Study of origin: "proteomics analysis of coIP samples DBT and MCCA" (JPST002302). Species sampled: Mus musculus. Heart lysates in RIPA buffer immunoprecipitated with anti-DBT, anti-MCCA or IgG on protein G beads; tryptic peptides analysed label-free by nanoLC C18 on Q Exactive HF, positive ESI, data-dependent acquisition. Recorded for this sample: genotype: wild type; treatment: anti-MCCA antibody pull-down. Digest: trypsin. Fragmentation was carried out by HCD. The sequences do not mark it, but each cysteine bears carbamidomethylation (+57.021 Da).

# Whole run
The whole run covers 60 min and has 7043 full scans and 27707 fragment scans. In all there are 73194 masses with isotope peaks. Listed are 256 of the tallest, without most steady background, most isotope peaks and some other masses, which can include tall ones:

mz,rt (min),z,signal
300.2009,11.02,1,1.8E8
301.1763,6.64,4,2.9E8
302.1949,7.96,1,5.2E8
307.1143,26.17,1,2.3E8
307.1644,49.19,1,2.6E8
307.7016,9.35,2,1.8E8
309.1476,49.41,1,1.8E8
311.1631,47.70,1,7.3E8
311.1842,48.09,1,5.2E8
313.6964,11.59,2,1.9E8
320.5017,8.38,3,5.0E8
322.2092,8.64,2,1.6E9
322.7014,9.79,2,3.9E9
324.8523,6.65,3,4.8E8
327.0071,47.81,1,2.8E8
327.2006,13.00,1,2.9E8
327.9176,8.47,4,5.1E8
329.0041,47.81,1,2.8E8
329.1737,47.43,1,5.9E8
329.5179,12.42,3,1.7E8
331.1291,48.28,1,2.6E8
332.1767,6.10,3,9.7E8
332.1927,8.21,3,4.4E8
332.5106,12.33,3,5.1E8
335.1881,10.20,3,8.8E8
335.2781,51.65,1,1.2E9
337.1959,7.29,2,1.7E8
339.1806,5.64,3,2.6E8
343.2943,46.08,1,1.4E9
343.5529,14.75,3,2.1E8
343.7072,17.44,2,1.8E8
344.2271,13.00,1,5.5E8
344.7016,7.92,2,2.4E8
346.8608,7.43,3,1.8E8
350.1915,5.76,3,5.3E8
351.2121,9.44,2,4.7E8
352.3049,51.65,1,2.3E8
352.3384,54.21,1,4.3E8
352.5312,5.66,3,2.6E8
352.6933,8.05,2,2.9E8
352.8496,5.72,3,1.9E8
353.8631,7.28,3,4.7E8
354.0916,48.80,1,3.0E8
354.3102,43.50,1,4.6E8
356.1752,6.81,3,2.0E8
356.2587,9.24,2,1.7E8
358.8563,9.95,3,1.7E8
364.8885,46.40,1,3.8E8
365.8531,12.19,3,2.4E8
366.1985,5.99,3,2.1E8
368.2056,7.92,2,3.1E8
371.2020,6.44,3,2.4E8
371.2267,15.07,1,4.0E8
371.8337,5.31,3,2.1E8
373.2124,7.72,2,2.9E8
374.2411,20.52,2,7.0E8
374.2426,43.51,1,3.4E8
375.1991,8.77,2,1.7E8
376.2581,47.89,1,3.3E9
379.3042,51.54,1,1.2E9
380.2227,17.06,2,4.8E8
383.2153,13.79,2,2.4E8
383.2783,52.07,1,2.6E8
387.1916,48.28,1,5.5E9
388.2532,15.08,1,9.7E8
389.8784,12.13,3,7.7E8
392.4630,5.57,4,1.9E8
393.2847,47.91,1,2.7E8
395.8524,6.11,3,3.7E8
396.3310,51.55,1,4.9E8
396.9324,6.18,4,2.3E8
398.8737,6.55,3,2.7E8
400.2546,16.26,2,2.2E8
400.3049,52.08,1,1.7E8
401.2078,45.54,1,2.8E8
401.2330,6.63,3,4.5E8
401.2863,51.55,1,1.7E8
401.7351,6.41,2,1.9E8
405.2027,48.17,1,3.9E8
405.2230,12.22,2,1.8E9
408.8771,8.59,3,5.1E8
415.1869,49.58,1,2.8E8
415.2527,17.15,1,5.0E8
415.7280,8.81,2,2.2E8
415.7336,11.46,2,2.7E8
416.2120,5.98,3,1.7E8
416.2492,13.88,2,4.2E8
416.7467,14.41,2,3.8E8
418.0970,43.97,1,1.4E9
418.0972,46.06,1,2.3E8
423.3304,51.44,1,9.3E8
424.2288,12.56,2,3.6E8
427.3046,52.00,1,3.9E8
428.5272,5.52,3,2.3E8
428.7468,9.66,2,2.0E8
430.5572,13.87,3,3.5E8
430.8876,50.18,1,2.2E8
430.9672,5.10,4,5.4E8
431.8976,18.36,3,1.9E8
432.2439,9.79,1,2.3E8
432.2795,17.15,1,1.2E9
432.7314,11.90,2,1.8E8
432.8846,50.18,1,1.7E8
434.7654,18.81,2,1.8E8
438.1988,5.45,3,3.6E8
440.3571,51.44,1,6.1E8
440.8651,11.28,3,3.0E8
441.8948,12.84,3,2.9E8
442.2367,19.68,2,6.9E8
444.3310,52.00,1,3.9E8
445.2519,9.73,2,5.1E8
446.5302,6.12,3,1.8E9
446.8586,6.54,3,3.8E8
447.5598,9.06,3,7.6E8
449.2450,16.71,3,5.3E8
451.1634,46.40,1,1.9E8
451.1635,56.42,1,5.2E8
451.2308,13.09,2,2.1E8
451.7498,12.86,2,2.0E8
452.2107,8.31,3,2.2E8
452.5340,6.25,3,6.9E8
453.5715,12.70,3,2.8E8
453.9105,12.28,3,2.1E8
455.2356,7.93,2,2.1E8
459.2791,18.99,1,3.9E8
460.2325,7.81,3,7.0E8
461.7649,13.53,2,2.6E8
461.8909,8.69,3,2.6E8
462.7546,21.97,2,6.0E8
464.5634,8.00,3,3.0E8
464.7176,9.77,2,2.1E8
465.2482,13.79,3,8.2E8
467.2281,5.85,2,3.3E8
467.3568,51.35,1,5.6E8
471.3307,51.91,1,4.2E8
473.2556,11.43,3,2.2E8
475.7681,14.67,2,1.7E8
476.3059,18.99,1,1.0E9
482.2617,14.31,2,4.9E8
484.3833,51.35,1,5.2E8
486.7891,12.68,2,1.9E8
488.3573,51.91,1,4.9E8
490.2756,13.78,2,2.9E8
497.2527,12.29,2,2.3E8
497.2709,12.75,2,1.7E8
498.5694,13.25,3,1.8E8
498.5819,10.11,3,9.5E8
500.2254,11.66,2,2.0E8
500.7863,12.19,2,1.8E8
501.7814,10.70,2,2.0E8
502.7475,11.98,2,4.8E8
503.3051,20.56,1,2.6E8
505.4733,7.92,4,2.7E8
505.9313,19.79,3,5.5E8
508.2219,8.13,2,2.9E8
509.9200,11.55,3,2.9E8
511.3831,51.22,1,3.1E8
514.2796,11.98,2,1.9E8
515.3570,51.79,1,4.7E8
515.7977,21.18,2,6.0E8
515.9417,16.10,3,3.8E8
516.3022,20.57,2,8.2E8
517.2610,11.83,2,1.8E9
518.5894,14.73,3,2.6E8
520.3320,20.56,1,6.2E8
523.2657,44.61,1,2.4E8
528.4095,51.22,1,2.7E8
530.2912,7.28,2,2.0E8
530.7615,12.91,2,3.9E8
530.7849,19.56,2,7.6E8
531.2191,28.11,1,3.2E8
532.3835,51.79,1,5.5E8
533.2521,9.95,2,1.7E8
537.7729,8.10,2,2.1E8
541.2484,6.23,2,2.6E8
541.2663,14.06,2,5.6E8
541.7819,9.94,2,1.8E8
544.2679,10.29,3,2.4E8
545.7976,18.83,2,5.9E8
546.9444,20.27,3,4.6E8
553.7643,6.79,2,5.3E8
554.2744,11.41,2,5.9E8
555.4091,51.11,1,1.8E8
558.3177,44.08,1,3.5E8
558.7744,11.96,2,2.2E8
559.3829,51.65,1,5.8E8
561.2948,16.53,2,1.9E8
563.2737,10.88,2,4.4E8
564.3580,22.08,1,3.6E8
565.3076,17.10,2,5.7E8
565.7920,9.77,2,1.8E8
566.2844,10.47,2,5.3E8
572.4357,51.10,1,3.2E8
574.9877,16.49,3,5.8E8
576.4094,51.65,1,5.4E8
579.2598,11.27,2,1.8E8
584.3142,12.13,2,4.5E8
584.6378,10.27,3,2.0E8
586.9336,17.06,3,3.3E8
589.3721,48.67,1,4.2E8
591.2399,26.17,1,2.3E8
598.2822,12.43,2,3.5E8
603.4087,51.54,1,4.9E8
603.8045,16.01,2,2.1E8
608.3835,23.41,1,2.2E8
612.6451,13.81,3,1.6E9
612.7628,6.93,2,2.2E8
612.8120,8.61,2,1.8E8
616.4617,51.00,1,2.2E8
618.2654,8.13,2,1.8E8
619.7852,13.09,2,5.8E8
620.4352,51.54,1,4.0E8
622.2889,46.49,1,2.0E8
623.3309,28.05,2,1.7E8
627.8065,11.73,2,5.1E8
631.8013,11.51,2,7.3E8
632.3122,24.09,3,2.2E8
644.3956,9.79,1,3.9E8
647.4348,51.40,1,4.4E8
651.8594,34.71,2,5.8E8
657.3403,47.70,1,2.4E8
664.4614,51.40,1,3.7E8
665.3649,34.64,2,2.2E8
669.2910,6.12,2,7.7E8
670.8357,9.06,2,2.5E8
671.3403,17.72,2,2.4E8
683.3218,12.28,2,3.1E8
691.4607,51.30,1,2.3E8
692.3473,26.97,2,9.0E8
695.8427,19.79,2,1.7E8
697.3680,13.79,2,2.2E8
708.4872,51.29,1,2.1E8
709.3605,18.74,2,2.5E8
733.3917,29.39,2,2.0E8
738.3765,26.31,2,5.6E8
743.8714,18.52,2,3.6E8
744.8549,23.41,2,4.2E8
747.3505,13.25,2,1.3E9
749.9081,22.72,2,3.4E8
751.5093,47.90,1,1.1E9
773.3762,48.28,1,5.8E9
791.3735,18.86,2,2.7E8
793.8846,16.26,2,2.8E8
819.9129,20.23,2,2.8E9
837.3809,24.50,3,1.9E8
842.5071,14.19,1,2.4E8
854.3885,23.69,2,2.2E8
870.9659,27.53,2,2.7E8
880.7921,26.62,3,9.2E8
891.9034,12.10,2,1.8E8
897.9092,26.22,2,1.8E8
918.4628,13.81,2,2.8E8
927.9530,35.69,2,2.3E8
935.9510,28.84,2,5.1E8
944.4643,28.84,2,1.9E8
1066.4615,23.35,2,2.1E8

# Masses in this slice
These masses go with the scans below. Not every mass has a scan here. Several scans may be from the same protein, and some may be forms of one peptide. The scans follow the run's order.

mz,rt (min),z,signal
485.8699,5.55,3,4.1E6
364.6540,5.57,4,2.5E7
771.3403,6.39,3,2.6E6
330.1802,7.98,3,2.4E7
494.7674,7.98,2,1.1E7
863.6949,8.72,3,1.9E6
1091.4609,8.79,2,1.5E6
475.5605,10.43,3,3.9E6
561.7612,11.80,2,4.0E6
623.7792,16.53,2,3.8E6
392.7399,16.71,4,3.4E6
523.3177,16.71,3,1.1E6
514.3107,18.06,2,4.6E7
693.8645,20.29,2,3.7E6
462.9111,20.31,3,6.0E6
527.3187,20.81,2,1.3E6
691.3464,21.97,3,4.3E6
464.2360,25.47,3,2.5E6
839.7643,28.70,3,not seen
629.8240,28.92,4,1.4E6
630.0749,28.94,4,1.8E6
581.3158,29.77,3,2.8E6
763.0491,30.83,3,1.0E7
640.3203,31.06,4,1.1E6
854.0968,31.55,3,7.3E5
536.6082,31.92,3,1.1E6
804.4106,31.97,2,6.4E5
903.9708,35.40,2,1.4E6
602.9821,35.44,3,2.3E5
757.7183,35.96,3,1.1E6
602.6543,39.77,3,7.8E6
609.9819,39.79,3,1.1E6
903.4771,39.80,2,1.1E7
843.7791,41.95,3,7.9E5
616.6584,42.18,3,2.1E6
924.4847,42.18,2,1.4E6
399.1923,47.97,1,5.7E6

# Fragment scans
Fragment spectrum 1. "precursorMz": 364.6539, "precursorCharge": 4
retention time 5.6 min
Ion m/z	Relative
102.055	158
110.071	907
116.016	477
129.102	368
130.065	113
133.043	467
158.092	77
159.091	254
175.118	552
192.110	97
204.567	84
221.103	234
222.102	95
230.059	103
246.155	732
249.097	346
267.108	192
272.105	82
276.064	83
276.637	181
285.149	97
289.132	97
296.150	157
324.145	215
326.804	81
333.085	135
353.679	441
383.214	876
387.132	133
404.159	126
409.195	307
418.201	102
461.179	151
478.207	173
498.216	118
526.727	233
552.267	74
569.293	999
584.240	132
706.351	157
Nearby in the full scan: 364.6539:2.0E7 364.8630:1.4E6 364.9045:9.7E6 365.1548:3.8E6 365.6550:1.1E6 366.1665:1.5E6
Possible peptides:
* KCDGCEHWHAR | almost certain
From: Laminin subunit alpha-2 (Lama2, Q60675)
Fragment matches:
- y1, 175.118
- y2, 246.155
- y3, 383.214
- y3++, 192.110
- y4, 569.293
- y4++, 285.149
- y5, 706.351
- y5++, 353.679
- y6++, 418.201
- y7++, 498.216
- y8++, 526.727
- y9++, 584.240
- b2, 289.132
- b3, 404.159
- b4, 461.179
- y1-NH3, 158.092
- y4-NH3, 552.267
- y4-NH3++, 276.637
- y6-H2O++, 409.195
- b2-NH3, 272.105
- b3-NH3, 387.132
- int(EH-H2O), 249.097
- int(EH), 267.108
- int(CD), 276.064
- int(HW-CO), 296.150
- int(HW), 324.145
- int(CDG), 333.085
- imm. E, 102.055
- imm. H, 110.071
- imm. C(cam), 133.043
- imm. W, 159.091

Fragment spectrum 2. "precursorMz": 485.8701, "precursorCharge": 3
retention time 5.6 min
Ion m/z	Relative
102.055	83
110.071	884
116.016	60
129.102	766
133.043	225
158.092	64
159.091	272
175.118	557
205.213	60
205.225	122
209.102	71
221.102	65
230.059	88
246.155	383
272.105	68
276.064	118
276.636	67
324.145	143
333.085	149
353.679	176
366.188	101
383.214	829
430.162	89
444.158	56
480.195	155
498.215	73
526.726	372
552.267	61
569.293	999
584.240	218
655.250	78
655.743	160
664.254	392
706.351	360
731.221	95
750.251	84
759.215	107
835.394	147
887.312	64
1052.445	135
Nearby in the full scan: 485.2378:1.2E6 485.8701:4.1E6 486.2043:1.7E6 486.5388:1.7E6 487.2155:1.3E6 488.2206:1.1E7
The same neutral mass as scan 1, in a different charge state and at about the same time. Recurring here: that scan's y2, y3, y4, y5, y5++, y7++, y8++ and y9++.
Possible peptides:
* KCDGCEHWHAR | almost certain
From: Laminin subunit alpha-2 (Lama2, Q60675)
Fragment matches:
- y1, 175.118
- y2, 246.155
- y3, 383.214
- y4, 569.293
- y5, 706.351
- y5++, 353.679
- y6, 835.394
- y7++, 498.215
- y8, 1052.445
- y8++, 526.726
- y9++, 584.240
- y10++, 664.254
- b6, 750.251
- b7, 887.312
- b7++, 444.158
- y1-NH3, 158.092
- y3-NH3, 366.188
- y4-NH3, 552.267
- y4-NH3++, 276.636
- y10-H2O++, 655.250
- y10-NH3++, 655.743
- b2-NH3, 272.105
- parent-NH3+++, 480.195
- int(HA), 209.102
- int(CD), 276.064
- int(HW), 324.145
- int(CDG), 333.085
- imm. E, 102.055
- imm. H, 110.071
- imm. C(cam), 133.043
- imm. W, 159.091

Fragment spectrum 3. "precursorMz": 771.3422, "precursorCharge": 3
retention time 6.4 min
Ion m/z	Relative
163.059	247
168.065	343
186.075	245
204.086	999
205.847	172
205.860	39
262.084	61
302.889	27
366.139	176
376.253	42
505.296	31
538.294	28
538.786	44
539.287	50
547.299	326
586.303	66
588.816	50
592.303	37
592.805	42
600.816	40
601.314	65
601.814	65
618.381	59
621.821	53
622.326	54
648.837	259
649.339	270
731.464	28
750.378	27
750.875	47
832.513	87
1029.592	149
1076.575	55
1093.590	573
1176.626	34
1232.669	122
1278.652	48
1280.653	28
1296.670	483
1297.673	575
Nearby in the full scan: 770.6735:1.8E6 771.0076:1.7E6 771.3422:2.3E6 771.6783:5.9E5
Possible peptides:
* N(HexNAc2Hex5)M(ox)TILETKK via the M+2 peak | highly likely
From: Laminin subunit alpha-2 (Lama2, Q60675)
Fragment matches:
- y3, 376.253
- y4, 505.296
- y5, 618.381
- y6, 731.464
- y7, 832.513
- b2, 262.084
- HexNAc-2H2O oxonium, 168.065
- HexNAc-H2O oxonium, 186.075
- HexNAc oxonium, 204.086
- HexHexNAc oxonium, 366.139
- Y0++, 547.299
- Y1++, 648.837
- Y2++, 750.378
- Y0, 1093.590
- Y1, 1296.670
- Y1++ isotope, 649.339
- Y2++ isotope, 750.875
- Y1 isotope, 1297.673

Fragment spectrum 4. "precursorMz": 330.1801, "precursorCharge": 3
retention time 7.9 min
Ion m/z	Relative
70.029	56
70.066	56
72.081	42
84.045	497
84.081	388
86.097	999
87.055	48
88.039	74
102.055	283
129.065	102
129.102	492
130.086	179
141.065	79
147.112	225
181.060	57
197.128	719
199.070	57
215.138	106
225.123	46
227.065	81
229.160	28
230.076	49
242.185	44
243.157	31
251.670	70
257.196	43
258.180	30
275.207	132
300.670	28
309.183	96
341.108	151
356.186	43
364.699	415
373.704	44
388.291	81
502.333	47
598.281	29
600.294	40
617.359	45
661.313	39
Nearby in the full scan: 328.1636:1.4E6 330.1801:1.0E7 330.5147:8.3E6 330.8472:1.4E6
Possible peptides:
* ELEDNLKK | almost certain
From: Laminin subunit alpha-2 (Lama2, Q60675)
Fragment matches:
- y1, 147.112
- y2, 275.207
- y3, 388.291
- y4, 502.333
- y4++, 251.670
- y5, 617.359
- y5++, 309.183
- y6++, 373.704
- y1-H2O, 129.102
- y1-NH3, 130.086
- y2-H2O, 257.196
- y2-NH3, 258.180
- y4-NH3++, 243.157
- y5-NH3++, 300.670
- y6-H2O++, 364.699
- b2-H2O, 225.123
- a1, 102.055
- a2, 215.138
- int(DN), 230.076
- int(LK), 242.185
- imm. E-H2O, 84.045
- imm. K-NH3, 84.081
- imm. L/I, 86.097
- imm. N, 87.055
- imm. D, 88.039

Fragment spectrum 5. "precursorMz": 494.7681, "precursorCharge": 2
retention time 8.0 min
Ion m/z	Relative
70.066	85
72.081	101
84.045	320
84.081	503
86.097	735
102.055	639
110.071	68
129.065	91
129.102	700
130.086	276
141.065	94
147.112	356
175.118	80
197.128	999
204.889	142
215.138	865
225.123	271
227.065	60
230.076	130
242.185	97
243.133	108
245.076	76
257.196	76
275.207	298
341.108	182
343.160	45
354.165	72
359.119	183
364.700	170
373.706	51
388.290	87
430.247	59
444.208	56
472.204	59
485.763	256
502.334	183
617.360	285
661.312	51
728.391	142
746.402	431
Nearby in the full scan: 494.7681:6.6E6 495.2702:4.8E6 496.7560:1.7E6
The same neutral mass as scan 4, at another charge and at about the same time. Recurring here: that scan's y1, y2, y3, y4, y5 and y6++.
Possible peptides:
* ELEDNLKK | almost certain
From: Laminin subunit alpha-2 (Lama2, Q60675)
Fragment matches:
- y1, 147.112
- y2, 275.207
- y3, 388.290
- y4, 502.334
- y5, 617.360
- y6, 746.402
- y6++, 373.706
- y7++, 430.247
- b2, 243.133
- y1-H2O, 129.102
- y1-NH3, 130.086
- y2-H2O, 257.196
- y6-H2O, 728.391
- y6-H2O++, 364.700
- b2-H2O, 225.123
- b3-H2O, 354.165
- a1, 102.055
- a2, 215.138
- parent-H2O++, 485.763
- int(ED-H2O), 227.065
- int(DN), 230.076
- int(LK), 242.185
- int(ED), 245.076
- int(EDN-H2O), 341.108
- int(DNL), 343.160
- int(EDN), 359.119
- int(LEDN), 472.204
- imm. E-H2O, 84.045
- imm. K-NH3, 84.081
- imm. L/I, 86.097

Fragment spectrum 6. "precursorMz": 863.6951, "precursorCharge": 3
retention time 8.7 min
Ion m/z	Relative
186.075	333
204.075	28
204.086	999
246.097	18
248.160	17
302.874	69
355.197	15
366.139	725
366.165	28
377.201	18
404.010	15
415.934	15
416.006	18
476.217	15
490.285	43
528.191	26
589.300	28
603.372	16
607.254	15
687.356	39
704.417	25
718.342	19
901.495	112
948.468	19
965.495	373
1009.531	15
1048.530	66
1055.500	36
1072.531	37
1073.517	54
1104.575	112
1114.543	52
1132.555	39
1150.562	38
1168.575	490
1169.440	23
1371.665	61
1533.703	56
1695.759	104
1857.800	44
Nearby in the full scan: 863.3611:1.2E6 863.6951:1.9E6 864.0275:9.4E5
Possible peptides:
* N(HexNAc4Hex5)M(ox)TILETK via the M+1 peak | highly likely
From: Laminin subunit alpha-2 (Lama2, Q60675)
Fragment matches:
- y2, 248.160
- y3, 377.201
- y4, 490.285
- y5, 603.372
- y6, 704.417
- b4, 476.217
- b5, 589.300
- b6, 718.342
- HexNAc-H2O oxonium, 186.075
- HexNAc oxonium, 204.086
- HexHexNAc oxonium, 366.139
- Hex2HexNAc oxonium, 528.191
- Y0, 965.495
- Y1, 1168.575
- Y2, 1371.665
- Y3, 1533.703
- Y4, 1695.759
- Y5, 1857.800

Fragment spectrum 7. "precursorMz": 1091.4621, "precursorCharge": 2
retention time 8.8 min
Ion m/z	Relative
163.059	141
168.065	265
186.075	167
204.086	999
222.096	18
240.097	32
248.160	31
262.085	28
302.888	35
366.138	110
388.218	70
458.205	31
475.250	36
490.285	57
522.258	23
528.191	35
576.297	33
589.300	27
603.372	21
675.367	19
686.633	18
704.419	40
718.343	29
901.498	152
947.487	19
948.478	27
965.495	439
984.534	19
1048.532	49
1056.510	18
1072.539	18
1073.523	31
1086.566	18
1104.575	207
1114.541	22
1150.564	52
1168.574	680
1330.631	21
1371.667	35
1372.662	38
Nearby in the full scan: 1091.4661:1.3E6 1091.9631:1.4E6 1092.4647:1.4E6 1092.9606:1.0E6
Possible peptides:
* N(HexNAc2Hex5)M(ox)TILETK | highly likely
From: Laminin subunit alpha-2 (Lama2, Q60675)
Fragment matches:
- y2, 248.160
- y4, 490.285
- y5, 603.372
- y6, 704.419
- b2, 262.085
- b5, 589.300
- b6, 718.343
- b4-H2O, 458.205
- HexNAc-2H2O oxonium, 168.065
- HexNAc-H2O oxonium, 186.075
- HexNAc oxonium, 204.086
- HexHexNAc oxonium, 366.138
- Hex2HexNAc oxonium, 528.191
- Y0, 965.495
- Y1, 1168.574

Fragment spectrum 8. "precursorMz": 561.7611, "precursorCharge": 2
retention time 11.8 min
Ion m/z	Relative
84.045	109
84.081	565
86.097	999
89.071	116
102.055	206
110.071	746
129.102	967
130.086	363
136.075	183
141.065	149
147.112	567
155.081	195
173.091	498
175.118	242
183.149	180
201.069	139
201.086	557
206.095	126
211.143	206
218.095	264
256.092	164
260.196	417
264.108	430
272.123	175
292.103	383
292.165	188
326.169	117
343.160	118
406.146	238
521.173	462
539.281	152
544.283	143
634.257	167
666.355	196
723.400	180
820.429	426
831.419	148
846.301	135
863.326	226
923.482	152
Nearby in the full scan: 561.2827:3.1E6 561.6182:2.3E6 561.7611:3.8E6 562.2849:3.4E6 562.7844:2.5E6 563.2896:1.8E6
Possible peptides:
* GN(-nh3)HNDLNDLK | more likely than not
From: Laminin subunit alpha-2 (Lama2, Q60675), if the peptide is right
Fragment matches:
- y1, 147.112
- y2, 260.196
- y7, 831.419
- b3, 292.103
- b4, 406.146
- b5, 521.173
- b6, 634.257
- b8, 863.326
- y1-H2O, 129.102
- y1-NH3, 130.086
- b8-NH3, 846.301
- a3, 264.108
- int(NDL), 343.160
- imm. K-NH3, 84.081
- imm. L/I, 86.097
- imm. H, 110.071

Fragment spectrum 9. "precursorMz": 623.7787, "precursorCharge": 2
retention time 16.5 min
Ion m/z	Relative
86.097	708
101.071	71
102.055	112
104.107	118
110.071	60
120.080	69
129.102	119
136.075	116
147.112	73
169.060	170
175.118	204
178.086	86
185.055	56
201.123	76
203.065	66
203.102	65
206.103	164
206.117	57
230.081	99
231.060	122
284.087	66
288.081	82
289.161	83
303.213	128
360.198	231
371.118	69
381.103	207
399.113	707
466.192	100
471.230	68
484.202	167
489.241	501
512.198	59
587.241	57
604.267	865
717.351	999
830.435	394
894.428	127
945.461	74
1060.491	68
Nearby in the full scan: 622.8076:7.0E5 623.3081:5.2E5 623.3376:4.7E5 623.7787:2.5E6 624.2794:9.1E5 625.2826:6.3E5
Possible peptides:
* EGN(deam)DILDEANR | almost certain
From: Laminin subunit alpha-2 (Lama2, Q60675)
Fragment matches:
- y1, 175.118
- y2, 289.161
- y3, 360.198
- y4, 489.241
- y5, 604.267
- y6, 717.351
- y7, 830.435
- y8, 945.461
- y9, 1060.491
- y4-H2O, 471.230
- y5-NH3, 587.241
- b2-H2O, 169.060
- b3-H2O, 284.087
- b4-H2O, 399.113
- b5-H2O, 512.198
- a1, 102.055
- int(N(deam)D-CO), 203.065
- int(N(deam)D), 231.060
- int(GN(deam)D), 288.081
- imm. L/I, 86.097

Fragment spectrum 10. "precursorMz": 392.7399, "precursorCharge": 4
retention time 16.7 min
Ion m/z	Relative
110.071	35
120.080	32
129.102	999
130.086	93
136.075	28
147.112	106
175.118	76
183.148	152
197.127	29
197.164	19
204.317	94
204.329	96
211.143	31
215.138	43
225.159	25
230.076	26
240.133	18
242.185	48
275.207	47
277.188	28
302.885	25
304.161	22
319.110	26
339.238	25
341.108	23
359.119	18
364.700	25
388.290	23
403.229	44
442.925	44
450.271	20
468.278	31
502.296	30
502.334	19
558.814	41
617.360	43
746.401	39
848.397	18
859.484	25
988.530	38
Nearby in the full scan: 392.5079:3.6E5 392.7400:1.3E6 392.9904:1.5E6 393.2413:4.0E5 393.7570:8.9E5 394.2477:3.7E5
Relative to scan 5, the neutral mass is about 579.41 Da heavier. The peaks in common include that scan's y1, y2, y3, y4, y5 and y6.
Possible peptides:
* LKPIKELEDNLKK | almost certain
From: Laminin subunit alpha-2 (Lama2, Q60675)
Fragment matches:
- y1, 147.112
- y2, 275.207
- y3, 388.290
- y4, 502.334
- y5, 617.360
- y6, 746.401
- y7, 859.484
- y8, 988.530
- y9++, 558.814
- y11+++, 442.925
- b2, 242.185
- b3, 339.238
- y1-H2O, 129.102
- y1-NH3, 130.086
- y6-H2O++, 364.700
- b2-NH3, 225.159
- int(EDN-H2O), 341.108
- int(EDN), 359.119
- int(PIKE), 468.278

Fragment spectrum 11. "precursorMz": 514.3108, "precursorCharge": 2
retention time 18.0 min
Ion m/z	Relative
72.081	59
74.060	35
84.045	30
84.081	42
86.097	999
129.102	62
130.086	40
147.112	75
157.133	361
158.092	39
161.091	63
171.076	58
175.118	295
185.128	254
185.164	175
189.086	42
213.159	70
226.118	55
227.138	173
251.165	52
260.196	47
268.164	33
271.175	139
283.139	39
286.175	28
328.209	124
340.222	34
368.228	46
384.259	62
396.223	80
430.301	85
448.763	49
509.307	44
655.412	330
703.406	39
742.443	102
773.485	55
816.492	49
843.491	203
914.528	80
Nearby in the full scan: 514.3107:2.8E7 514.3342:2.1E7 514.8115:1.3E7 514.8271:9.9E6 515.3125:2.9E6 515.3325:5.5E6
Possible peptides:
* LATSPQGLLK | almost certain
From: Laminin subunit alpha-2 (Lama2, Q60675)
Fragment matches:
- y1, 147.112
- y2, 260.196
- y4, 430.301
- y6, 655.412
- y6++, 328.209
- y7, 742.443
- y8, 843.491
- y9, 914.528
- b2, 185.128
- b3, 286.175
- y1-H2O, 129.102
- y1-NH3, 130.086
- y9-H2O++, 448.763
- b3-H2O, 268.164
- a2, 157.133
- int(TS-CO), 161.091
- int(TS-H2O), 171.076
- int(TS), 189.086
- int(PQ), 226.118
- int(PQG), 283.139
- int(PQGL), 396.223
- int(PQGLL), 509.307
- imm. T, 74.060
- imm. Q-NH3, 84.045
- imm. K-NH3, 84.081
- imm. L/I, 86.097

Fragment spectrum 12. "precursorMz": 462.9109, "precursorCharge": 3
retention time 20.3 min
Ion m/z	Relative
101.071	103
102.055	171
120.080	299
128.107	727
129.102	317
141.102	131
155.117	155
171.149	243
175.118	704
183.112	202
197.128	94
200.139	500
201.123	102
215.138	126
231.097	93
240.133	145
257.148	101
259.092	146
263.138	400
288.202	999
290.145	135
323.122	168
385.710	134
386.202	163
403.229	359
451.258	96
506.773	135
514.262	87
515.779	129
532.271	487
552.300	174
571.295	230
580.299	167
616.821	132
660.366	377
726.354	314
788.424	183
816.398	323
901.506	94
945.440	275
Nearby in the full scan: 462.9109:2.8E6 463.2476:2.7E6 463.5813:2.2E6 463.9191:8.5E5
Possible peptides:
* NLEELQKEIDR | almost certain
From: Laminin subunit alpha-2 (Lama2, Q60675)
Fragment matches:
- y1, 175.118
- y2, 290.145
- y3, 403.229
- y4, 532.271
- y5, 660.366
- y6, 788.424
- y7, 901.506
- y7++, 451.258
- y8++, 515.779
- y9++, 580.299
- y3-NH3, 386.202
- y4-H2O, 514.262
- y6-H2O++, 385.710
- y8-H2O++, 506.773
- y9-H2O++, 571.295
- a2, 200.139
- int(EE-CO), 231.097
- int(EE), 259.092
- imm. Q, 101.071
- imm. E, 102.055

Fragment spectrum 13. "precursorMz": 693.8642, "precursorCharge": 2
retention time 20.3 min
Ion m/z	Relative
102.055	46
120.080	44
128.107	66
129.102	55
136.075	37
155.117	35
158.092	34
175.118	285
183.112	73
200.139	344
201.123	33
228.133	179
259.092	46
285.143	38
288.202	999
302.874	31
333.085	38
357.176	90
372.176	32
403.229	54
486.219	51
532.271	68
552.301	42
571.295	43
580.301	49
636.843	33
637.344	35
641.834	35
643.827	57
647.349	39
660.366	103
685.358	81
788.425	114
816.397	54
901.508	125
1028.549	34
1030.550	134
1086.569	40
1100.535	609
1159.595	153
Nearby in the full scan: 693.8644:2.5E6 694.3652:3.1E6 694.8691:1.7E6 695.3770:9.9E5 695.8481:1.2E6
The same neutral mass as scan 12, in a different charge state and at about the same time. Recurring here: that scan's y1, y3, y4, y5, y6, y7 and y9++.
Possible peptides:
* NLEELQKEIDR | almost certain
From: Laminin subunit alpha-2 (Lama2, Q60675)
Fragment matches:
- y1, 175.118
- y3, 403.229
- y4, 532.271
- y5, 660.366
- y6, 788.425
- y7, 901.508
- y8, 1030.550
- y9, 1159.595
- y9++, 580.301
- y10++, 636.843
- b2, 228.133
- b3, 357.176
- b4, 486.219
- y1-NH3, 158.092
- y9-H2O++, 571.295
- a2, 200.139
- int(EE), 259.092
- int(LEE), 372.176
- imm. E, 102.055
- y10++ isotope, 637.344

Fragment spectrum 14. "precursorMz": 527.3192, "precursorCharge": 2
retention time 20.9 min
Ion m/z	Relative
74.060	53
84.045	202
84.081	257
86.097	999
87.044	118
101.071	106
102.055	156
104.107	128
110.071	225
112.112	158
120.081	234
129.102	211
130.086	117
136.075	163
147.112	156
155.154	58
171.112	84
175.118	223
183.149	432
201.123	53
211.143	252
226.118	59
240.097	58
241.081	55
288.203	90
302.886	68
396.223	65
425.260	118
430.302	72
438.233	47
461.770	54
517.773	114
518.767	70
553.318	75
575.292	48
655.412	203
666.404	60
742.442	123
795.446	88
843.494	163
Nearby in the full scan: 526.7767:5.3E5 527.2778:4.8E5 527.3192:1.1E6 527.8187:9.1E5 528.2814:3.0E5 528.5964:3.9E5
Relative to scan 11, the neutral mass is about 26.02 Da heavier. Recurring here: scan 11's y1, y4, y6, y7 and y8. Shifted by that mass: scan 11's b2 to 211.143.
Possible peptides:
* (+26)-LATSPQGLLK | highly likely
From: Laminin subunit alpha-2 (Lama2, Q60675)
Fragment matches:
- y1, 147.112
- y4, 430.302
- y6, 655.412
- y7, 742.442
- y8, 843.494
- b2, 211.143
- y1-H2O, 129.102
- y1-NH3, 130.086
- a1, 112.112
- a2, 183.149
- int(GL), 171.112
- int(PQ), 226.118
- int(PQGL), 396.223
- imm. T, 74.060
- imm. Q-NH3, 84.045
- imm. K-NH3, 84.081
- imm. L/I, 86.097
- imm. Q, 101.071

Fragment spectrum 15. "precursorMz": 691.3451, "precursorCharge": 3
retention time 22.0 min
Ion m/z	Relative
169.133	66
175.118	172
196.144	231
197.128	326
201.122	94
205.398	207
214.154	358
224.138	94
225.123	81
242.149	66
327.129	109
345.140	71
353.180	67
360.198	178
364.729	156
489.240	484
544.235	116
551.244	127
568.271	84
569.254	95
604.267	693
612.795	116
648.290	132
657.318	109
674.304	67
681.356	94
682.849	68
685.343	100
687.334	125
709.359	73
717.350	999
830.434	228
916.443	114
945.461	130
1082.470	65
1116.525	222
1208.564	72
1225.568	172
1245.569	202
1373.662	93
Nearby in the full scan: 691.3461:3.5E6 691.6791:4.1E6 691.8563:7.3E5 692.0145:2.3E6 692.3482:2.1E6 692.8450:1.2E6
Against scan 9, this peptide measures about 825.47 Da heavier. Recurring here: that scan's y1, y3, y4, y5, y6, y7 and y8.
Possible peptides:
* QIENTLKEGNDILDEANR | almost certain
From: Laminin subunit alpha-2 (Lama2, Q60675)
Fragment matches:
- y1, 175.118
- y3, 360.198
- y4, 489.240
- y5, 604.267
- y6, 717.350
- y7, 830.434
- y8, 945.461
- y10, 1116.525
- y11, 1245.569
- y12, 1373.662
- y12++, 687.334
- b2, 242.149
- b2-H2O, 224.138
- b2-NH3, 225.123
- b3-H2O, 353.180
- b5-H2O, 568.271
- b5-NH3, 569.254
- b6-H2O, 681.356
- b11-NH3, 1225.568
- b11-H2O++, 612.795
- a2, 214.154
- parent-H2O+++, 685.343
- int(ENT-H2O), 327.129
- int(ENT), 345.140

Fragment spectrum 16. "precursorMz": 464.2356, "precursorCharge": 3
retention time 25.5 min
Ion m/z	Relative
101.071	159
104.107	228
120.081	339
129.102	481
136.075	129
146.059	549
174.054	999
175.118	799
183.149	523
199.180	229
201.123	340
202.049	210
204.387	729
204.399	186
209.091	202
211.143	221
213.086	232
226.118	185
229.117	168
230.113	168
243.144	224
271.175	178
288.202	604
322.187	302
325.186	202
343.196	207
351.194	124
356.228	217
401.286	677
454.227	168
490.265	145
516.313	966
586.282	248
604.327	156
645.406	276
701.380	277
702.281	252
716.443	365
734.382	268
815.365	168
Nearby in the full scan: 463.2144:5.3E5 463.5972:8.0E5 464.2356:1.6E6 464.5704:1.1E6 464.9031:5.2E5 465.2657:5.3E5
Possible peptides:
* NKLDDAW(diox)DLLR | highly likely
From: Laminin subunit alpha-2 (Lama2, Q60675)
Fragment matches:
- y1, 175.118
- y2, 288.202
- y3, 401.286
- y4, 516.313
- y5, 734.382
- b2, 243.144
- b3, 356.228
- b5, 586.282
- y2-NH3, 271.175
- b2-NH3, 226.118
- b4-NH3, 454.227

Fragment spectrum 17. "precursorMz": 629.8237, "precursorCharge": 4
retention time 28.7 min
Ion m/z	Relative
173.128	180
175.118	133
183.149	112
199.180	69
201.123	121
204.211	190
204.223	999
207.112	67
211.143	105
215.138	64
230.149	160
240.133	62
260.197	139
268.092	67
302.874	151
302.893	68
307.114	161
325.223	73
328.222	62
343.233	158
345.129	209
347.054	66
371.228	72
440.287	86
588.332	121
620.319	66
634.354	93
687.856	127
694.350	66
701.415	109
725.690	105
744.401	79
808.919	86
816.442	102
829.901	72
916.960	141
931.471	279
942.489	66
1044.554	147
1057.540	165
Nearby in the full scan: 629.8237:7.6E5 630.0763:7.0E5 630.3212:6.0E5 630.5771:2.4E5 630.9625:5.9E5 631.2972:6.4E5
Possible peptides:
* TKLPPM(ox)SEELSDKIDDLAQEIK | almost certain
From: Laminin subunit alpha-2 (Lama2, Q60675)
Fragment matches:
- y2, 260.197
- y5, 588.332
- y6, 701.415
- y7, 816.442
- y8, 931.471
- y9, 1044.554
- y12++, 687.856
- y13++, 744.401
- y14++, 808.919
- y16++, 916.960
- b2, 230.149
- b3, 343.233
- b4, 440.287
- y3-H2O, 371.228
- b3-H2O, 325.223

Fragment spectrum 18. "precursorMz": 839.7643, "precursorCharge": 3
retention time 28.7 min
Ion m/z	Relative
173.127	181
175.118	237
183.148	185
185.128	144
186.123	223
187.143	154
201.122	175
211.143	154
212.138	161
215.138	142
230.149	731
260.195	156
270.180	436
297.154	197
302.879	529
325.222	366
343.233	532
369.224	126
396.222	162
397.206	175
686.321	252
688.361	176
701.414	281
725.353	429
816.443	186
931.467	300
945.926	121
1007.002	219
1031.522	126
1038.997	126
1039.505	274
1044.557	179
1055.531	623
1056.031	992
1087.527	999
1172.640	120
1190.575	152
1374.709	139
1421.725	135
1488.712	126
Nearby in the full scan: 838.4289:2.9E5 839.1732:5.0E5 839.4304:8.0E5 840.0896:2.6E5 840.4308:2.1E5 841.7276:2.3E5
Possible peptides:
* TKLPPM(ox)SEELSDKIDDLAQEIK via the M+1 peak | more likely than not
* TKLPP(ox)MSEELSDKIDDLAQEIK via the M+1 peak | less likely
The doubt is over which residue is modified.
From: Laminin subunit alpha-2 (Lama2, Q60675)
Fragment matches for the first candidate:
- y2, 260.195
- y6, 701.414
- y7, 816.443
- y8, 931.467
- y9, 1044.557
- y10, 1172.640
- y12, 1374.709
- y18++, 1038.997
- y19++, 1087.527
- y19+++, 725.353
- b2, 230.149
- b3, 343.233
- y18-CH4SO++, 1007.002
- b2-H2O, 212.138
- b3-H2O, 325.222
- b19-H2O++, 1055.531
- int(LS-CO), 173.127
- int(LP-CO), 183.148
- int(LA), 185.128
- int(LS), 201.122
- int(LP), 211.143
- y18++ isotope, 1039.505
- b19-H2O++ isotope, 1056.031

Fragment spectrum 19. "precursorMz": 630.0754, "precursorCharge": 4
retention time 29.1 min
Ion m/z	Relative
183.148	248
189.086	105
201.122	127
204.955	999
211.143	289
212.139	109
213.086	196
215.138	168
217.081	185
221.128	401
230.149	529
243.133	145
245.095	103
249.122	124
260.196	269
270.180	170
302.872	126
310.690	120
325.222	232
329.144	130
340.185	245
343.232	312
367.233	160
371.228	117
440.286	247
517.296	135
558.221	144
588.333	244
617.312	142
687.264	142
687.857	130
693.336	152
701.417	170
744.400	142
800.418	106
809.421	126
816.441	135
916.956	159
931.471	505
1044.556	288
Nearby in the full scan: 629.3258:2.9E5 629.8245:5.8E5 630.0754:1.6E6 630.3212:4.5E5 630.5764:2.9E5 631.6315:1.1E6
Possible peptides:
* TKLPPM(ox)SEELSDKIDDLAQEIK via the M+1 peak | highly likely
* TKLPP(ox)MSEELSDKIDDLAQEIK via the M+1 peak | less likely
The doubt is over which residue is modified.
From: Laminin subunit alpha-2 (Lama2, Q60675)
Fragment matches for the first candidate:
- y2, 260.196
- y4, 517.296
- y5, 588.333
- y6, 701.417
- y7, 816.441
- y8, 931.471
- y9, 1044.556
- y12++, 687.857
- y13++, 744.400
- y16++, 916.956
- b2, 230.149
- b3, 343.232
- b4, 440.286
- y3-H2O, 371.228
- b2-H2O, 212.139
- b3-H2O, 325.222
- int(LP-CO), 183.148
- int(SE-CO), 189.086
- int(LS), 201.122
- int(LP), 211.143
- int(EL-CO), 215.138
- int(SE), 217.081
- int(EL), 243.133
- int(PM(ox)), 245.095
- int(AQE), 329.144
- int(PPM(ox)SE), 558.221
- int(PPM(ox)SEE), 687.264

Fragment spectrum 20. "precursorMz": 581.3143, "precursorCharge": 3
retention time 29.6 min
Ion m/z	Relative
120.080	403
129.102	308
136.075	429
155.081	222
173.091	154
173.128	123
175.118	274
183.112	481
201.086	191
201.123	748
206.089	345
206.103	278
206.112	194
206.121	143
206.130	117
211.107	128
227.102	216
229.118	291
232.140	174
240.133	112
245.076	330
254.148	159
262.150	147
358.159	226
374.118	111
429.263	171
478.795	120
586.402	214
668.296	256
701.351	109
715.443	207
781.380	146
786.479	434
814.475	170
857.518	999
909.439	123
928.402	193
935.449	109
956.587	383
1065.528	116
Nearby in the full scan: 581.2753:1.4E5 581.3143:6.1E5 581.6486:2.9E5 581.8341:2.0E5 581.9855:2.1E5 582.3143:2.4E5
Possible peptides:
* EVAEDELVAAEGLLKR | highly likely
From: Laminin subunit alpha-2 (Lama2, Q60675)
Fragment matches:
- y1, 175.118
- y5, 586.402
- y6, 715.443
- y7, 786.479
- y8, 857.518
- y8++, 429.263
- y9, 956.587
- y9++, 478.795
- b2, 229.118
- b2-H2O, 211.107
- a2, 201.123
- int(DEL), 358.159
- int(EDE), 374.118

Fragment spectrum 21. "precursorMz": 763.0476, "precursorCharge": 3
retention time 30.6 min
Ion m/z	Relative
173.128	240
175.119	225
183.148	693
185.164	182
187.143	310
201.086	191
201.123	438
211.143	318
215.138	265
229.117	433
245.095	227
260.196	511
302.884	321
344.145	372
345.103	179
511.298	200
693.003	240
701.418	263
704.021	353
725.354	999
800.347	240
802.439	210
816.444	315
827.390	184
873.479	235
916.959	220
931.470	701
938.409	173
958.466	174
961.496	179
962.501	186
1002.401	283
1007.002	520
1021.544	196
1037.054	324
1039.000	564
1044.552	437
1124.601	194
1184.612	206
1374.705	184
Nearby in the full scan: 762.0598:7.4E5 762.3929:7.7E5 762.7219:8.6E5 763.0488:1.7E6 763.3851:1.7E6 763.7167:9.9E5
Compared with scan 17, the neutral mass is about 229.14 Da lighter. Shared peaks include that scan's y2, y6, y7, y8, y9 and y16++. Moved by the same mass: that scan's b4 to 211.143 (b2 here).
Possible peptides:
* LPPM(ox)SEELSDKIDDLAQEIK | highly likely
From: Laminin subunit alpha-2 (Lama2, Q60675)
Fragment matches:
- y2, 260.196
- y6, 701.418
- y7, 816.444
- y8, 931.470
- y9, 1044.552
- y12, 1374.705
- y16++, 916.959
- y18++, 1039.000
- y18+++, 693.003
- y19+++, 725.354
- b2, 211.143
- b7, 800.347
- y18-CH4SO++, 1007.002
- a2, 183.148
- int(IDD), 344.145

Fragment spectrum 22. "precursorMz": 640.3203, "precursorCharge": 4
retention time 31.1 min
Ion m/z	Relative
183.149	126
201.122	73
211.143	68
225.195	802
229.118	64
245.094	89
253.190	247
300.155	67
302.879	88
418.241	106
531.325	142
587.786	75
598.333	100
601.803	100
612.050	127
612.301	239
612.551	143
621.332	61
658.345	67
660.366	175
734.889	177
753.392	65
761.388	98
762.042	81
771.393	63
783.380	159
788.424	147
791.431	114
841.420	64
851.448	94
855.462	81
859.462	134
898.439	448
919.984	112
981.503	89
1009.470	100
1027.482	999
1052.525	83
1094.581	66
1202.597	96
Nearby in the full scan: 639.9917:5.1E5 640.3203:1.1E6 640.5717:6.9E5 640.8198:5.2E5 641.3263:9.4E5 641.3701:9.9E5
Compared with scan 21, the neutral mass is about 271.13 Da heavier. The peaks in common include scan 21's b2. Moved by the same mass, divided by the ion's charge: that scan's y2 to 531.325 (y4 here), y8 to 1202.597 (y10 here), y16++ to 1052.525 (y18++ here), y18+++ to 783.380 (y20+++ here).
Possible peptides:
* LPPM(ox)SEELSDKIDDLAQEIKDR | highly likely
From: Laminin subunit alpha-2 (Lama2, Q60675)
Fragment matches:
- y3, 418.241
- y4, 531.325
- y5, 660.366
- y6, 788.424
- y7, 859.462
- y10, 1202.597
- y10++, 601.803
- y11++, 658.345
- y18++, 1052.525
- y20+++, 783.380
- y20++++, 587.786
- y21++++, 612.050
- b2, 211.143
- y6-NH3, 771.393
- a2, 183.149
- int(DLA), 300.155
- y21++++ isotope, 612.301
- y21++++ 2nd isotope, 612.551

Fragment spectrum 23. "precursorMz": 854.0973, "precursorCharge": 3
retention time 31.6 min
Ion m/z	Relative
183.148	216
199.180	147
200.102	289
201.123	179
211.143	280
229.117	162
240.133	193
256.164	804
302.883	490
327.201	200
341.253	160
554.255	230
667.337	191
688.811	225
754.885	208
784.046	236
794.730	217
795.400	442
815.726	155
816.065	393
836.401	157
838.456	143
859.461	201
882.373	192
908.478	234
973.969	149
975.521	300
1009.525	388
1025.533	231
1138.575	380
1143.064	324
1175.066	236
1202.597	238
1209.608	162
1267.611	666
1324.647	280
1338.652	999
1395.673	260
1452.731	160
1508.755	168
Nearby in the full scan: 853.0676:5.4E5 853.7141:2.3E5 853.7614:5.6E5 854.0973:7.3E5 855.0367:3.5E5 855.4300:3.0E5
Possible peptides:
* LPPM(ox)SEELSDKIDDLAQEIKDR via the M+2 peak | about even
* LPP(ox)MSEELSDKIDDLAQEIKDR via the M+2 peak | less likely
The doubt is over which residue is modified.
From: Laminin subunit alpha-2 (Lama2, Q60675), if the peptide is right
Fragment matches for the first candidate:
- y7, 859.461
- y10, 1202.597
- b2, 211.143
- b12-H2O, 1338.652
- a2, 183.148

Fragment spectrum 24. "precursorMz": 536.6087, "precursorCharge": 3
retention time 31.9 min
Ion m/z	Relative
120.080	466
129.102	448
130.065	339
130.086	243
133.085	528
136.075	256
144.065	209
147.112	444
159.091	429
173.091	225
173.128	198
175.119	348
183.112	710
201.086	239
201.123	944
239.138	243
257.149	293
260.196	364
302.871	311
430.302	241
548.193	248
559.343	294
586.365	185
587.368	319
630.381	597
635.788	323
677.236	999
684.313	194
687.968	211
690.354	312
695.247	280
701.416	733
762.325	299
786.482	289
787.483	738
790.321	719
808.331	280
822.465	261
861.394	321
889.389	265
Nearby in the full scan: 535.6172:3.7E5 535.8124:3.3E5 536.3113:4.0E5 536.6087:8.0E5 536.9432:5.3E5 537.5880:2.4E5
Possible peptides:
* EVAEDELVAAEGLLK + a sodium ion in place of a proton (+21.982 Da) (site open) | highly likely
From: Laminin subunit alpha-2 (Lama2, Q60675)
Fragment matches:
- y1, 147.112
- y2, 260.196
- y4, 430.302
- y5, 559.343
- y6, 630.381
- y7, 701.416
- y13++, 690.354
- b6, 695.247
- b7, 808.331
- y1-H2O, 129.102
- y1-NH3, 130.086
- b5-H2O, 548.193
- b6-H2O, 677.236
- b7-H2O, 790.321
- b8-H2O, 889.389
- a2, 201.123
- int(AE-CO), 173.091
- int(AE), 201.086

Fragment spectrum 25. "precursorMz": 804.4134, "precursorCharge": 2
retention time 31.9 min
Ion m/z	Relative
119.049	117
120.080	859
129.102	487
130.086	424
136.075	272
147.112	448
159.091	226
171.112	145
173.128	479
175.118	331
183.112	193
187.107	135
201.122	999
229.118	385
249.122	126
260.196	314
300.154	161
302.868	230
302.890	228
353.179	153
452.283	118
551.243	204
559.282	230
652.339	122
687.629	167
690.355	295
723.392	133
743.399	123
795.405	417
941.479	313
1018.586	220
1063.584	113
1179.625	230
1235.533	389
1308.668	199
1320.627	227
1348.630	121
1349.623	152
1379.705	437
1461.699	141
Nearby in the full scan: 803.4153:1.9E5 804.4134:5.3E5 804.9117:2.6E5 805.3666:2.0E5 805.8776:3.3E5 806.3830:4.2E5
The same neutral mass as scan 24, in a different charge state and at about the same time. A modification may sit on another residue here, which would move the fragments between the two sites. Shared peaks include that scan's y1, y2 and y13++.
Possible peptides:
* EVAEDELVAAEGLLK with a sodium ion in place of a proton (+21.982 Da); the site is not settled | highly likely
From: Laminin subunit alpha-2 (Lama2, Q60675)
Fragment matches:
- y1, 147.112
- y2, 260.196
- y7, 723.392
- y11, 1179.625
- y12, 1308.668
- y13, 1379.705
- y13++, 690.355
- b2, 229.118
- b3, 300.154
- b12, 1235.533
- b13, 1348.630
- b14, 1461.699
- y1-H2O, 129.102
- y1-NH3, 130.086
- a2, 201.122
- a13, 1320.627
- parent-H2O++, 795.405
- int(VA), 171.112
- b13 isotope, 1349.623

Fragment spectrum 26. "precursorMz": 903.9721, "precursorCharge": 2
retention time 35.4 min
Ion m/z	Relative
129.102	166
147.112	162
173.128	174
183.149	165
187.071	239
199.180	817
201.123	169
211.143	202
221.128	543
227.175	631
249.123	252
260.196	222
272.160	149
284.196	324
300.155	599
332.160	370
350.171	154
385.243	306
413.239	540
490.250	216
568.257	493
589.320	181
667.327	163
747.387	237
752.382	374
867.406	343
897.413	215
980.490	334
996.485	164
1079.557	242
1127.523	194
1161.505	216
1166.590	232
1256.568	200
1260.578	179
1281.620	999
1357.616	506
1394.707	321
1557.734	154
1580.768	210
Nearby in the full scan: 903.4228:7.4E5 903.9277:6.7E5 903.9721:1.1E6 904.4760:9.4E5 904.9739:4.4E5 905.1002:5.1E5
Possible peptides:
* LLGEIN(deam)SVIDYVDDIK | almost certain
From: Laminin subunit alpha-2 (Lama2, Q60675)
Fragment matches:
- y1, 147.112
- y2, 260.196
- y4, 490.250
- y5, 589.320
- y6, 752.382
- y7, 867.406
- y8, 980.490
- y9, 1079.557
- y10, 1166.590
- y11, 1281.620
- y12, 1394.707
- y14, 1580.768
- b2, 227.175
- b3, 284.196
- b4, 413.239
- y1-H2O, 129.102
- a2, 199.180
- a4, 385.243
- int(GE), 187.071
- int(LGE), 300.155

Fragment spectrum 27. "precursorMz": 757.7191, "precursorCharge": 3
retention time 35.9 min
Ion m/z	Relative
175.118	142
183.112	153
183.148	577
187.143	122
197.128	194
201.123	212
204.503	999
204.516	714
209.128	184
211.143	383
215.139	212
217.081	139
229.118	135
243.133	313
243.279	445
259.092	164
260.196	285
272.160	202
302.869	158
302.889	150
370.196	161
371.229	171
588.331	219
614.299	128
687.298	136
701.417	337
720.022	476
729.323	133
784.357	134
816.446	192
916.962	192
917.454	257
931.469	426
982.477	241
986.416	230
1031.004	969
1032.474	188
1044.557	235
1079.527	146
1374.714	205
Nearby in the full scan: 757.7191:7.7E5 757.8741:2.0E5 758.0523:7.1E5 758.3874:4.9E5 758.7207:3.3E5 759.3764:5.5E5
Compared with scan 21, this peptide measures about 15.99 Da lighter. Shared peaks include that scan's b2, y2, y6, y7, y8, y9, y12 and y16++. Shifted by that mass, divided by the ion's charge: that scan's b7 to 784.357, y18++ to 1031.004, y19+++ to 720.022.
Possible peptides:
* LPPMSEELSDKIDDLAQEIK | almost certain
From: Laminin subunit alpha-2 (Lama2, Q60675)
Fragment matches:
- y2, 260.196
- y5, 588.331
- y6, 701.417
- y7, 816.446
- y8, 931.469
- y9, 1044.557
- y12, 1374.714
- y16++, 916.962
- y17++, 982.477
- y18++, 1031.004
- y19++, 1079.527
- y19+++, 720.022
- b2, 211.143
- b7, 784.357
- b11++, 614.299
- y3-H2O, 371.229
- a2, 183.148
- int(LS-H2O), 183.112
- int(LS), 201.123
- int(EL-CO), 215.139
- int(SE), 217.081
- int(ID), 229.118
- int(EL), 243.133
- int(EE), 259.092
- int(PMSEEL), 687.298

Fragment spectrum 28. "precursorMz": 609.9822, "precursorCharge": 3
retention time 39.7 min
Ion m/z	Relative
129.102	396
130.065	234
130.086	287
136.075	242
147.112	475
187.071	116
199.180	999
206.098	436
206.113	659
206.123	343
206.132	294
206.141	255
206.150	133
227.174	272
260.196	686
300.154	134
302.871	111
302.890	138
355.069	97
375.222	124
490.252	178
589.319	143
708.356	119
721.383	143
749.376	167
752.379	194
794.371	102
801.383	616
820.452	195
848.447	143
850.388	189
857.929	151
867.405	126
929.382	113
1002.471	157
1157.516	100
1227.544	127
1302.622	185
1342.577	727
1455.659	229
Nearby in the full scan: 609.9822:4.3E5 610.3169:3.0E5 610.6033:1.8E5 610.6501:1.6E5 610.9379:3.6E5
Possible peptides: not identified

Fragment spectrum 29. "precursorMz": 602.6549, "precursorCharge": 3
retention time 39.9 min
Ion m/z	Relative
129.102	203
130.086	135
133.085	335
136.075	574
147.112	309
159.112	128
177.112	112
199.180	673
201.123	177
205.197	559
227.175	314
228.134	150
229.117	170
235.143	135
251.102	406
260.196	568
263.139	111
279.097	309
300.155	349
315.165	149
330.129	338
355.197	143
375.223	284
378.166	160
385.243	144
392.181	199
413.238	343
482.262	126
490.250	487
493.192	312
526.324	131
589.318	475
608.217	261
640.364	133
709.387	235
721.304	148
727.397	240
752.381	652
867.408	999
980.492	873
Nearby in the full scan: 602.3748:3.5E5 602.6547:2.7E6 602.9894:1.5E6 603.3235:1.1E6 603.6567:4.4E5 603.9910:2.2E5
Relative to scan 26, this peptide measures about 0.99 Da lighter. Recurring here: scan 26's b4, y1, y2, y4, y5, y6, y7 and y8.
Possible peptides:
* LLGEINSVIDYVDDIK | almost certain
From: Laminin subunit alpha-2 (Lama2, Q60675)
Fragment matches:
- y1, 147.112
- y2, 260.196
- y3, 375.223
- y4, 490.250
- y5, 589.318
- y6, 752.381
- y7, 867.408
- y8, 980.492
- b2, 227.175
- b4, 413.238
- b5, 526.324
- b6, 640.364
- b7, 727.397
- y1-H2O, 129.102
- y1-NH3, 130.086
- b7-H2O, 709.387
- a2, 199.180
- a4, 385.243
- int(ID-CO), 201.123
- int(IN), 228.134
- int(ID), 229.117
- int(YV-CO), 235.143
- int(DY-CO), 251.102
- int(YV), 263.139
- int(DY), 279.097
- int(LGE), 300.155
- int(INS), 315.165
- int(VDD), 330.129
- int(DYV), 378.166
- int(IDY), 392.181
- int(DYVD), 493.192
- imm. Y, 136.075

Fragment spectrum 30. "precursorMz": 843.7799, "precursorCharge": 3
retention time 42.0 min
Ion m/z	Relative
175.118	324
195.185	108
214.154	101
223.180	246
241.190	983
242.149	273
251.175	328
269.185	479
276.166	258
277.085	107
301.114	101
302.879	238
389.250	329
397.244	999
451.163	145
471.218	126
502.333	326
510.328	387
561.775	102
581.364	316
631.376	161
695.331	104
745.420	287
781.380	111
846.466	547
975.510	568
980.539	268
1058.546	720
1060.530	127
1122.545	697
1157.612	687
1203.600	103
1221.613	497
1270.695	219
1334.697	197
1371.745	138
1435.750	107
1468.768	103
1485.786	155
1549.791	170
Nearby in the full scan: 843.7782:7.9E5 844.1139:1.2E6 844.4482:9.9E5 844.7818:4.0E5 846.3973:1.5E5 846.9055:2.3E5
Possible peptides:
* (ac)-LIQLAEGNVNTLVM(ox)ETNELLTR | highly likely
From: Laminin subunit alpha-2 (Lama2, Q60675)
Fragment matches:
- y1, 175.118
- y2, 276.166
- y3, 389.250
- y4, 502.333
- y5, 631.376
- y6, 745.420
- y7, 846.466
- y8, 975.510
- y9, 1122.545
- y9++, 561.775
- y10, 1221.613
- y11, 1334.697
- y12, 1435.750
- y13, 1549.791
- b2, 269.185
- b3, 397.244
- b4, 510.328
- b5, 581.364
- b9, 980.539
- y9-CH4SO, 1058.546
- y10-CH4SO, 1157.612
- y10-H2O, 1203.600
- y11-CH4SO, 1270.695
- y12-CH4SO, 1371.745
- y13-CH4SO, 1485.786
- b2-H2O, 251.175
- a2, 241.190
- int(IQ-CO), 214.154
- int(IQ), 242.149
- int(M(ox)E), 277.085
- int(EGN), 301.114

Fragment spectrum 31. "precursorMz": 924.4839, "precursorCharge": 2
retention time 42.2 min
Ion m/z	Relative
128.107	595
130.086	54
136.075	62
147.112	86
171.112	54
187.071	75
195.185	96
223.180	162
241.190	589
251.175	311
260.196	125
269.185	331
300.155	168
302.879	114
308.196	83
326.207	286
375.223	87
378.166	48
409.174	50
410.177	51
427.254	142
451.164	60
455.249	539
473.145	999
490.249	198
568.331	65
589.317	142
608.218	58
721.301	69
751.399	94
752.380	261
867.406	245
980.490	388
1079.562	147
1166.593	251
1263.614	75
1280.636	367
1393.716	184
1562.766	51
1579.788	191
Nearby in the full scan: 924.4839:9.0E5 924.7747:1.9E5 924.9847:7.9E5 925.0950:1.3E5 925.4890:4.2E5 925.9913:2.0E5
Relative to scan 29, this peptide measures about 42.01 Da heavier. The peaks in common include that scan's y1, y2, y3, y4, y5, y6, y7 and y8. Moved by the same mass: scan 29's b2 to 269.185, b4 to 455.249, b5 to 568.331.
Possible peptides:
* (ac)-LLGEINSVIDYVDDIK | more likely than not
From: Laminin subunit alpha-2 (Lama2, Q60675), if the peptide is right
Fragment matches:
- y1, 147.112
- y2, 260.196
- y3, 375.223
- y4, 490.249
- y5, 589.317
- y6, 752.380
- y7, 867.406
- y8, 980.490
- y9, 1079.562
- y10, 1166.593
- y11, 1280.636
- y12, 1393.716
- y14, 1579.788
- b2, 269.185
- b3, 326.207
- b4, 455.249
- b5, 568.331
- y1-NH3, 130.086
- y11-NH3, 1263.614
- y14-NH3, 1562.766
- b2-H2O, 251.175
- b3-H2O, 308.196
- b7-H2O, 751.399
- a1, 128.107
- a2, 241.190
- a4, 427.254
- int(LG), 171.112
- int(GE), 187.071
- int(LGE), 300.155
- int(DYV), 378.166
- imm. Y, 136.075

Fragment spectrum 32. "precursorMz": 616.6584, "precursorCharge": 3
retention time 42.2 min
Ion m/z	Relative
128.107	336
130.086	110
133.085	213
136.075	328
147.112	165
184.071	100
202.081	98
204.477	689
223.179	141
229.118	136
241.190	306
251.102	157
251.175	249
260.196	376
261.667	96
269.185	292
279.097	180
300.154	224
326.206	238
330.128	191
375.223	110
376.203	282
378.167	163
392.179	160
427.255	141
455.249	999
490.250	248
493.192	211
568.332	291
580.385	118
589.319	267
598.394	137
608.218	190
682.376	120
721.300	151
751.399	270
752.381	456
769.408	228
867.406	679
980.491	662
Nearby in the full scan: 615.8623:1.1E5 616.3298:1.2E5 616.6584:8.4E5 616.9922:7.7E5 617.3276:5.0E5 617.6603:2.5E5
Compared with scan 29, this peptide measures about 42.01 Da heavier. Recurring here: scan 29's y1, y2, y3, y4, y5, y6, y7 and y8. Moved by the same mass: that scan's b2 to 269.185, b4 to 455.249, b5 to 568.332, b6 to 682.376, b7 to 769.408.
Possible peptides:
* (ac)-LLGEINSVIDYVDDIK | highly likely
From: Laminin subunit alpha-2 (Lama2, Q60675)
Fragment matches:
- y1, 147.112
- y2, 260.196
- y3, 375.223
- y4, 490.250
- y5, 589.319
- y6, 752.381
- y7, 867.406
- y8, 980.491
- b2, 269.185
- b3, 326.206
- b4, 455.249
- b5, 568.332
- b6, 682.376
- b7, 769.408
- y1-NH3, 130.086
- b2-H2O, 251.175
- b7-H2O, 751.399
- a1, 128.107
- a2, 241.190
- a4, 427.255
- int(NS-H2O), 184.071
- int(NS), 202.081
- int(ID), 229.118
- int(DY-CO), 251.102
- int(DY), 279.097
- int(LGE), 300.154
- int(VDD), 330.128
- int(DYV), 378.167
- int(IDY), 392.179
- int(DYVD), 493.192
- imm. Y, 136.075

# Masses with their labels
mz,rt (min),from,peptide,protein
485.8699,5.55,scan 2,KCDGCEHWHAR,Lama2
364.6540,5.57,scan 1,KCDGCEHWHAR,Lama2
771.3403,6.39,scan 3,N(HexNAc2Hex5)M(ox)TILETKK via the M+2 peak,Lama2
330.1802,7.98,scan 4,ELEDNLKK,Lama2
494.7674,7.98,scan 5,ELEDNLKK,Lama2
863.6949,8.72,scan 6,N(HexNAc4Hex5)M(ox)TILETK via the M+1 peak,Lama2
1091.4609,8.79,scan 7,N(HexNAc2Hex5)M(ox)TILETK,Lama2
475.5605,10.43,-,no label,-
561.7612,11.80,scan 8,GN(-nh3)HNDLNDLK (uncertain),"Lama2, if the peptide is right"
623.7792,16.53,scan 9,EGN(deam)DILDEANR,Lama2
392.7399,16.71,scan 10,LKPIKELEDNLKK,Lama2
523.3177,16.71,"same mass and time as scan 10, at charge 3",LKPIKELEDNLKK,Lama2
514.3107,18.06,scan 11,LATSPQGLLK,Lama2
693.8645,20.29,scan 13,NLEELQKEIDR,Lama2
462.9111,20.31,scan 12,NLEELQKEIDR,Lama2
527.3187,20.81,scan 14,(+26)-LATSPQGLLK,Lama2
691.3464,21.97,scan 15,QIENTLKEGNDILDEANR,Lama2
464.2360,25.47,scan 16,NKLDDAW(diox)DLLR,Lama2
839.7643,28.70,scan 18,TKLPPM(ox)SEELSDKIDDLAQEIK via the M+1 peak (site uncertain),Lama2
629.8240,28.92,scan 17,TKLPPM(ox)SEELSDKIDDLAQEIK,Lama2
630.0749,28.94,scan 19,TKLPPM(ox)SEELSDKIDDLAQEIK via the M+1 peak (site uncertain),Lama2
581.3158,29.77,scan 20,EVAEDELVAAEGLLKR,Lama2
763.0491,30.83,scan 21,LPPM(ox)SEELSDKIDDLAQEIK,Lama2
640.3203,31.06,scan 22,LPPM(ox)SEELSDKIDDLAQEIKDR,Lama2
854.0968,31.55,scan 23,LPPM(ox)SEELSDKIDDLAQEIKDR via the M+2 peak (only a guess),"Lama2, if the peptide is right"
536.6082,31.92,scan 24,"EVAEDELVAAEGLLK, carrying a sodium ion in place of a proton (+21.982 Da) at an undetermined site",Lama2
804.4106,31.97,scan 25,"EVAEDELVAAEGLLK plus a sodium ion in place of a proton (+21.982 Da), site not determined",Lama2
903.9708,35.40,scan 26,LLGEIN(deam)SVIDYVDDIK,Lama2
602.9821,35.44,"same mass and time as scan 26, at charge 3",LLGEIN(deam)SVIDYVDDIK,Lama2
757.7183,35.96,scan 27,LPPMSEELSDKIDDLAQEIK,Lama2
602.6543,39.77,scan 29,LLGEINSVIDYVDDIK,Lama2
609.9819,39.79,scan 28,no label,-
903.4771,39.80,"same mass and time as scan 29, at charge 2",LLGEINSVIDYVDDIK,Lama2
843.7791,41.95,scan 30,(ac)-LIQLAEGNVNTLVM(ox)ETNELLTR,Lama2
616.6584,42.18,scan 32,(ac)-LLGEINSVIDYVDDIK,Lama2
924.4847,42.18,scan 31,(ac)-LLGEINSVIDYVDDIK (uncertain),"Lama2, if the peptide is right"
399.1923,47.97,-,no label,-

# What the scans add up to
- Scans 1, 2, 3, 4, 5, 6, 7, 9, 10, 11, 12, 13, 14, 15, 16, 17, 18, 19, 20, 21, 22, 24, 25, 26, 27, 29, 30 and 32: 17 peptides of Laminin subunit alpha-2 (Lama2, Q60675). These scans cover residues 1552-1562, 1628-1649, 1709-1719, 1734-1749, 1777-1787, 1806-1814, 1823-1880, 1951-1960 and 2109-2121 of its 3118 residues. Scans 8, 23 and 31 may belong here too.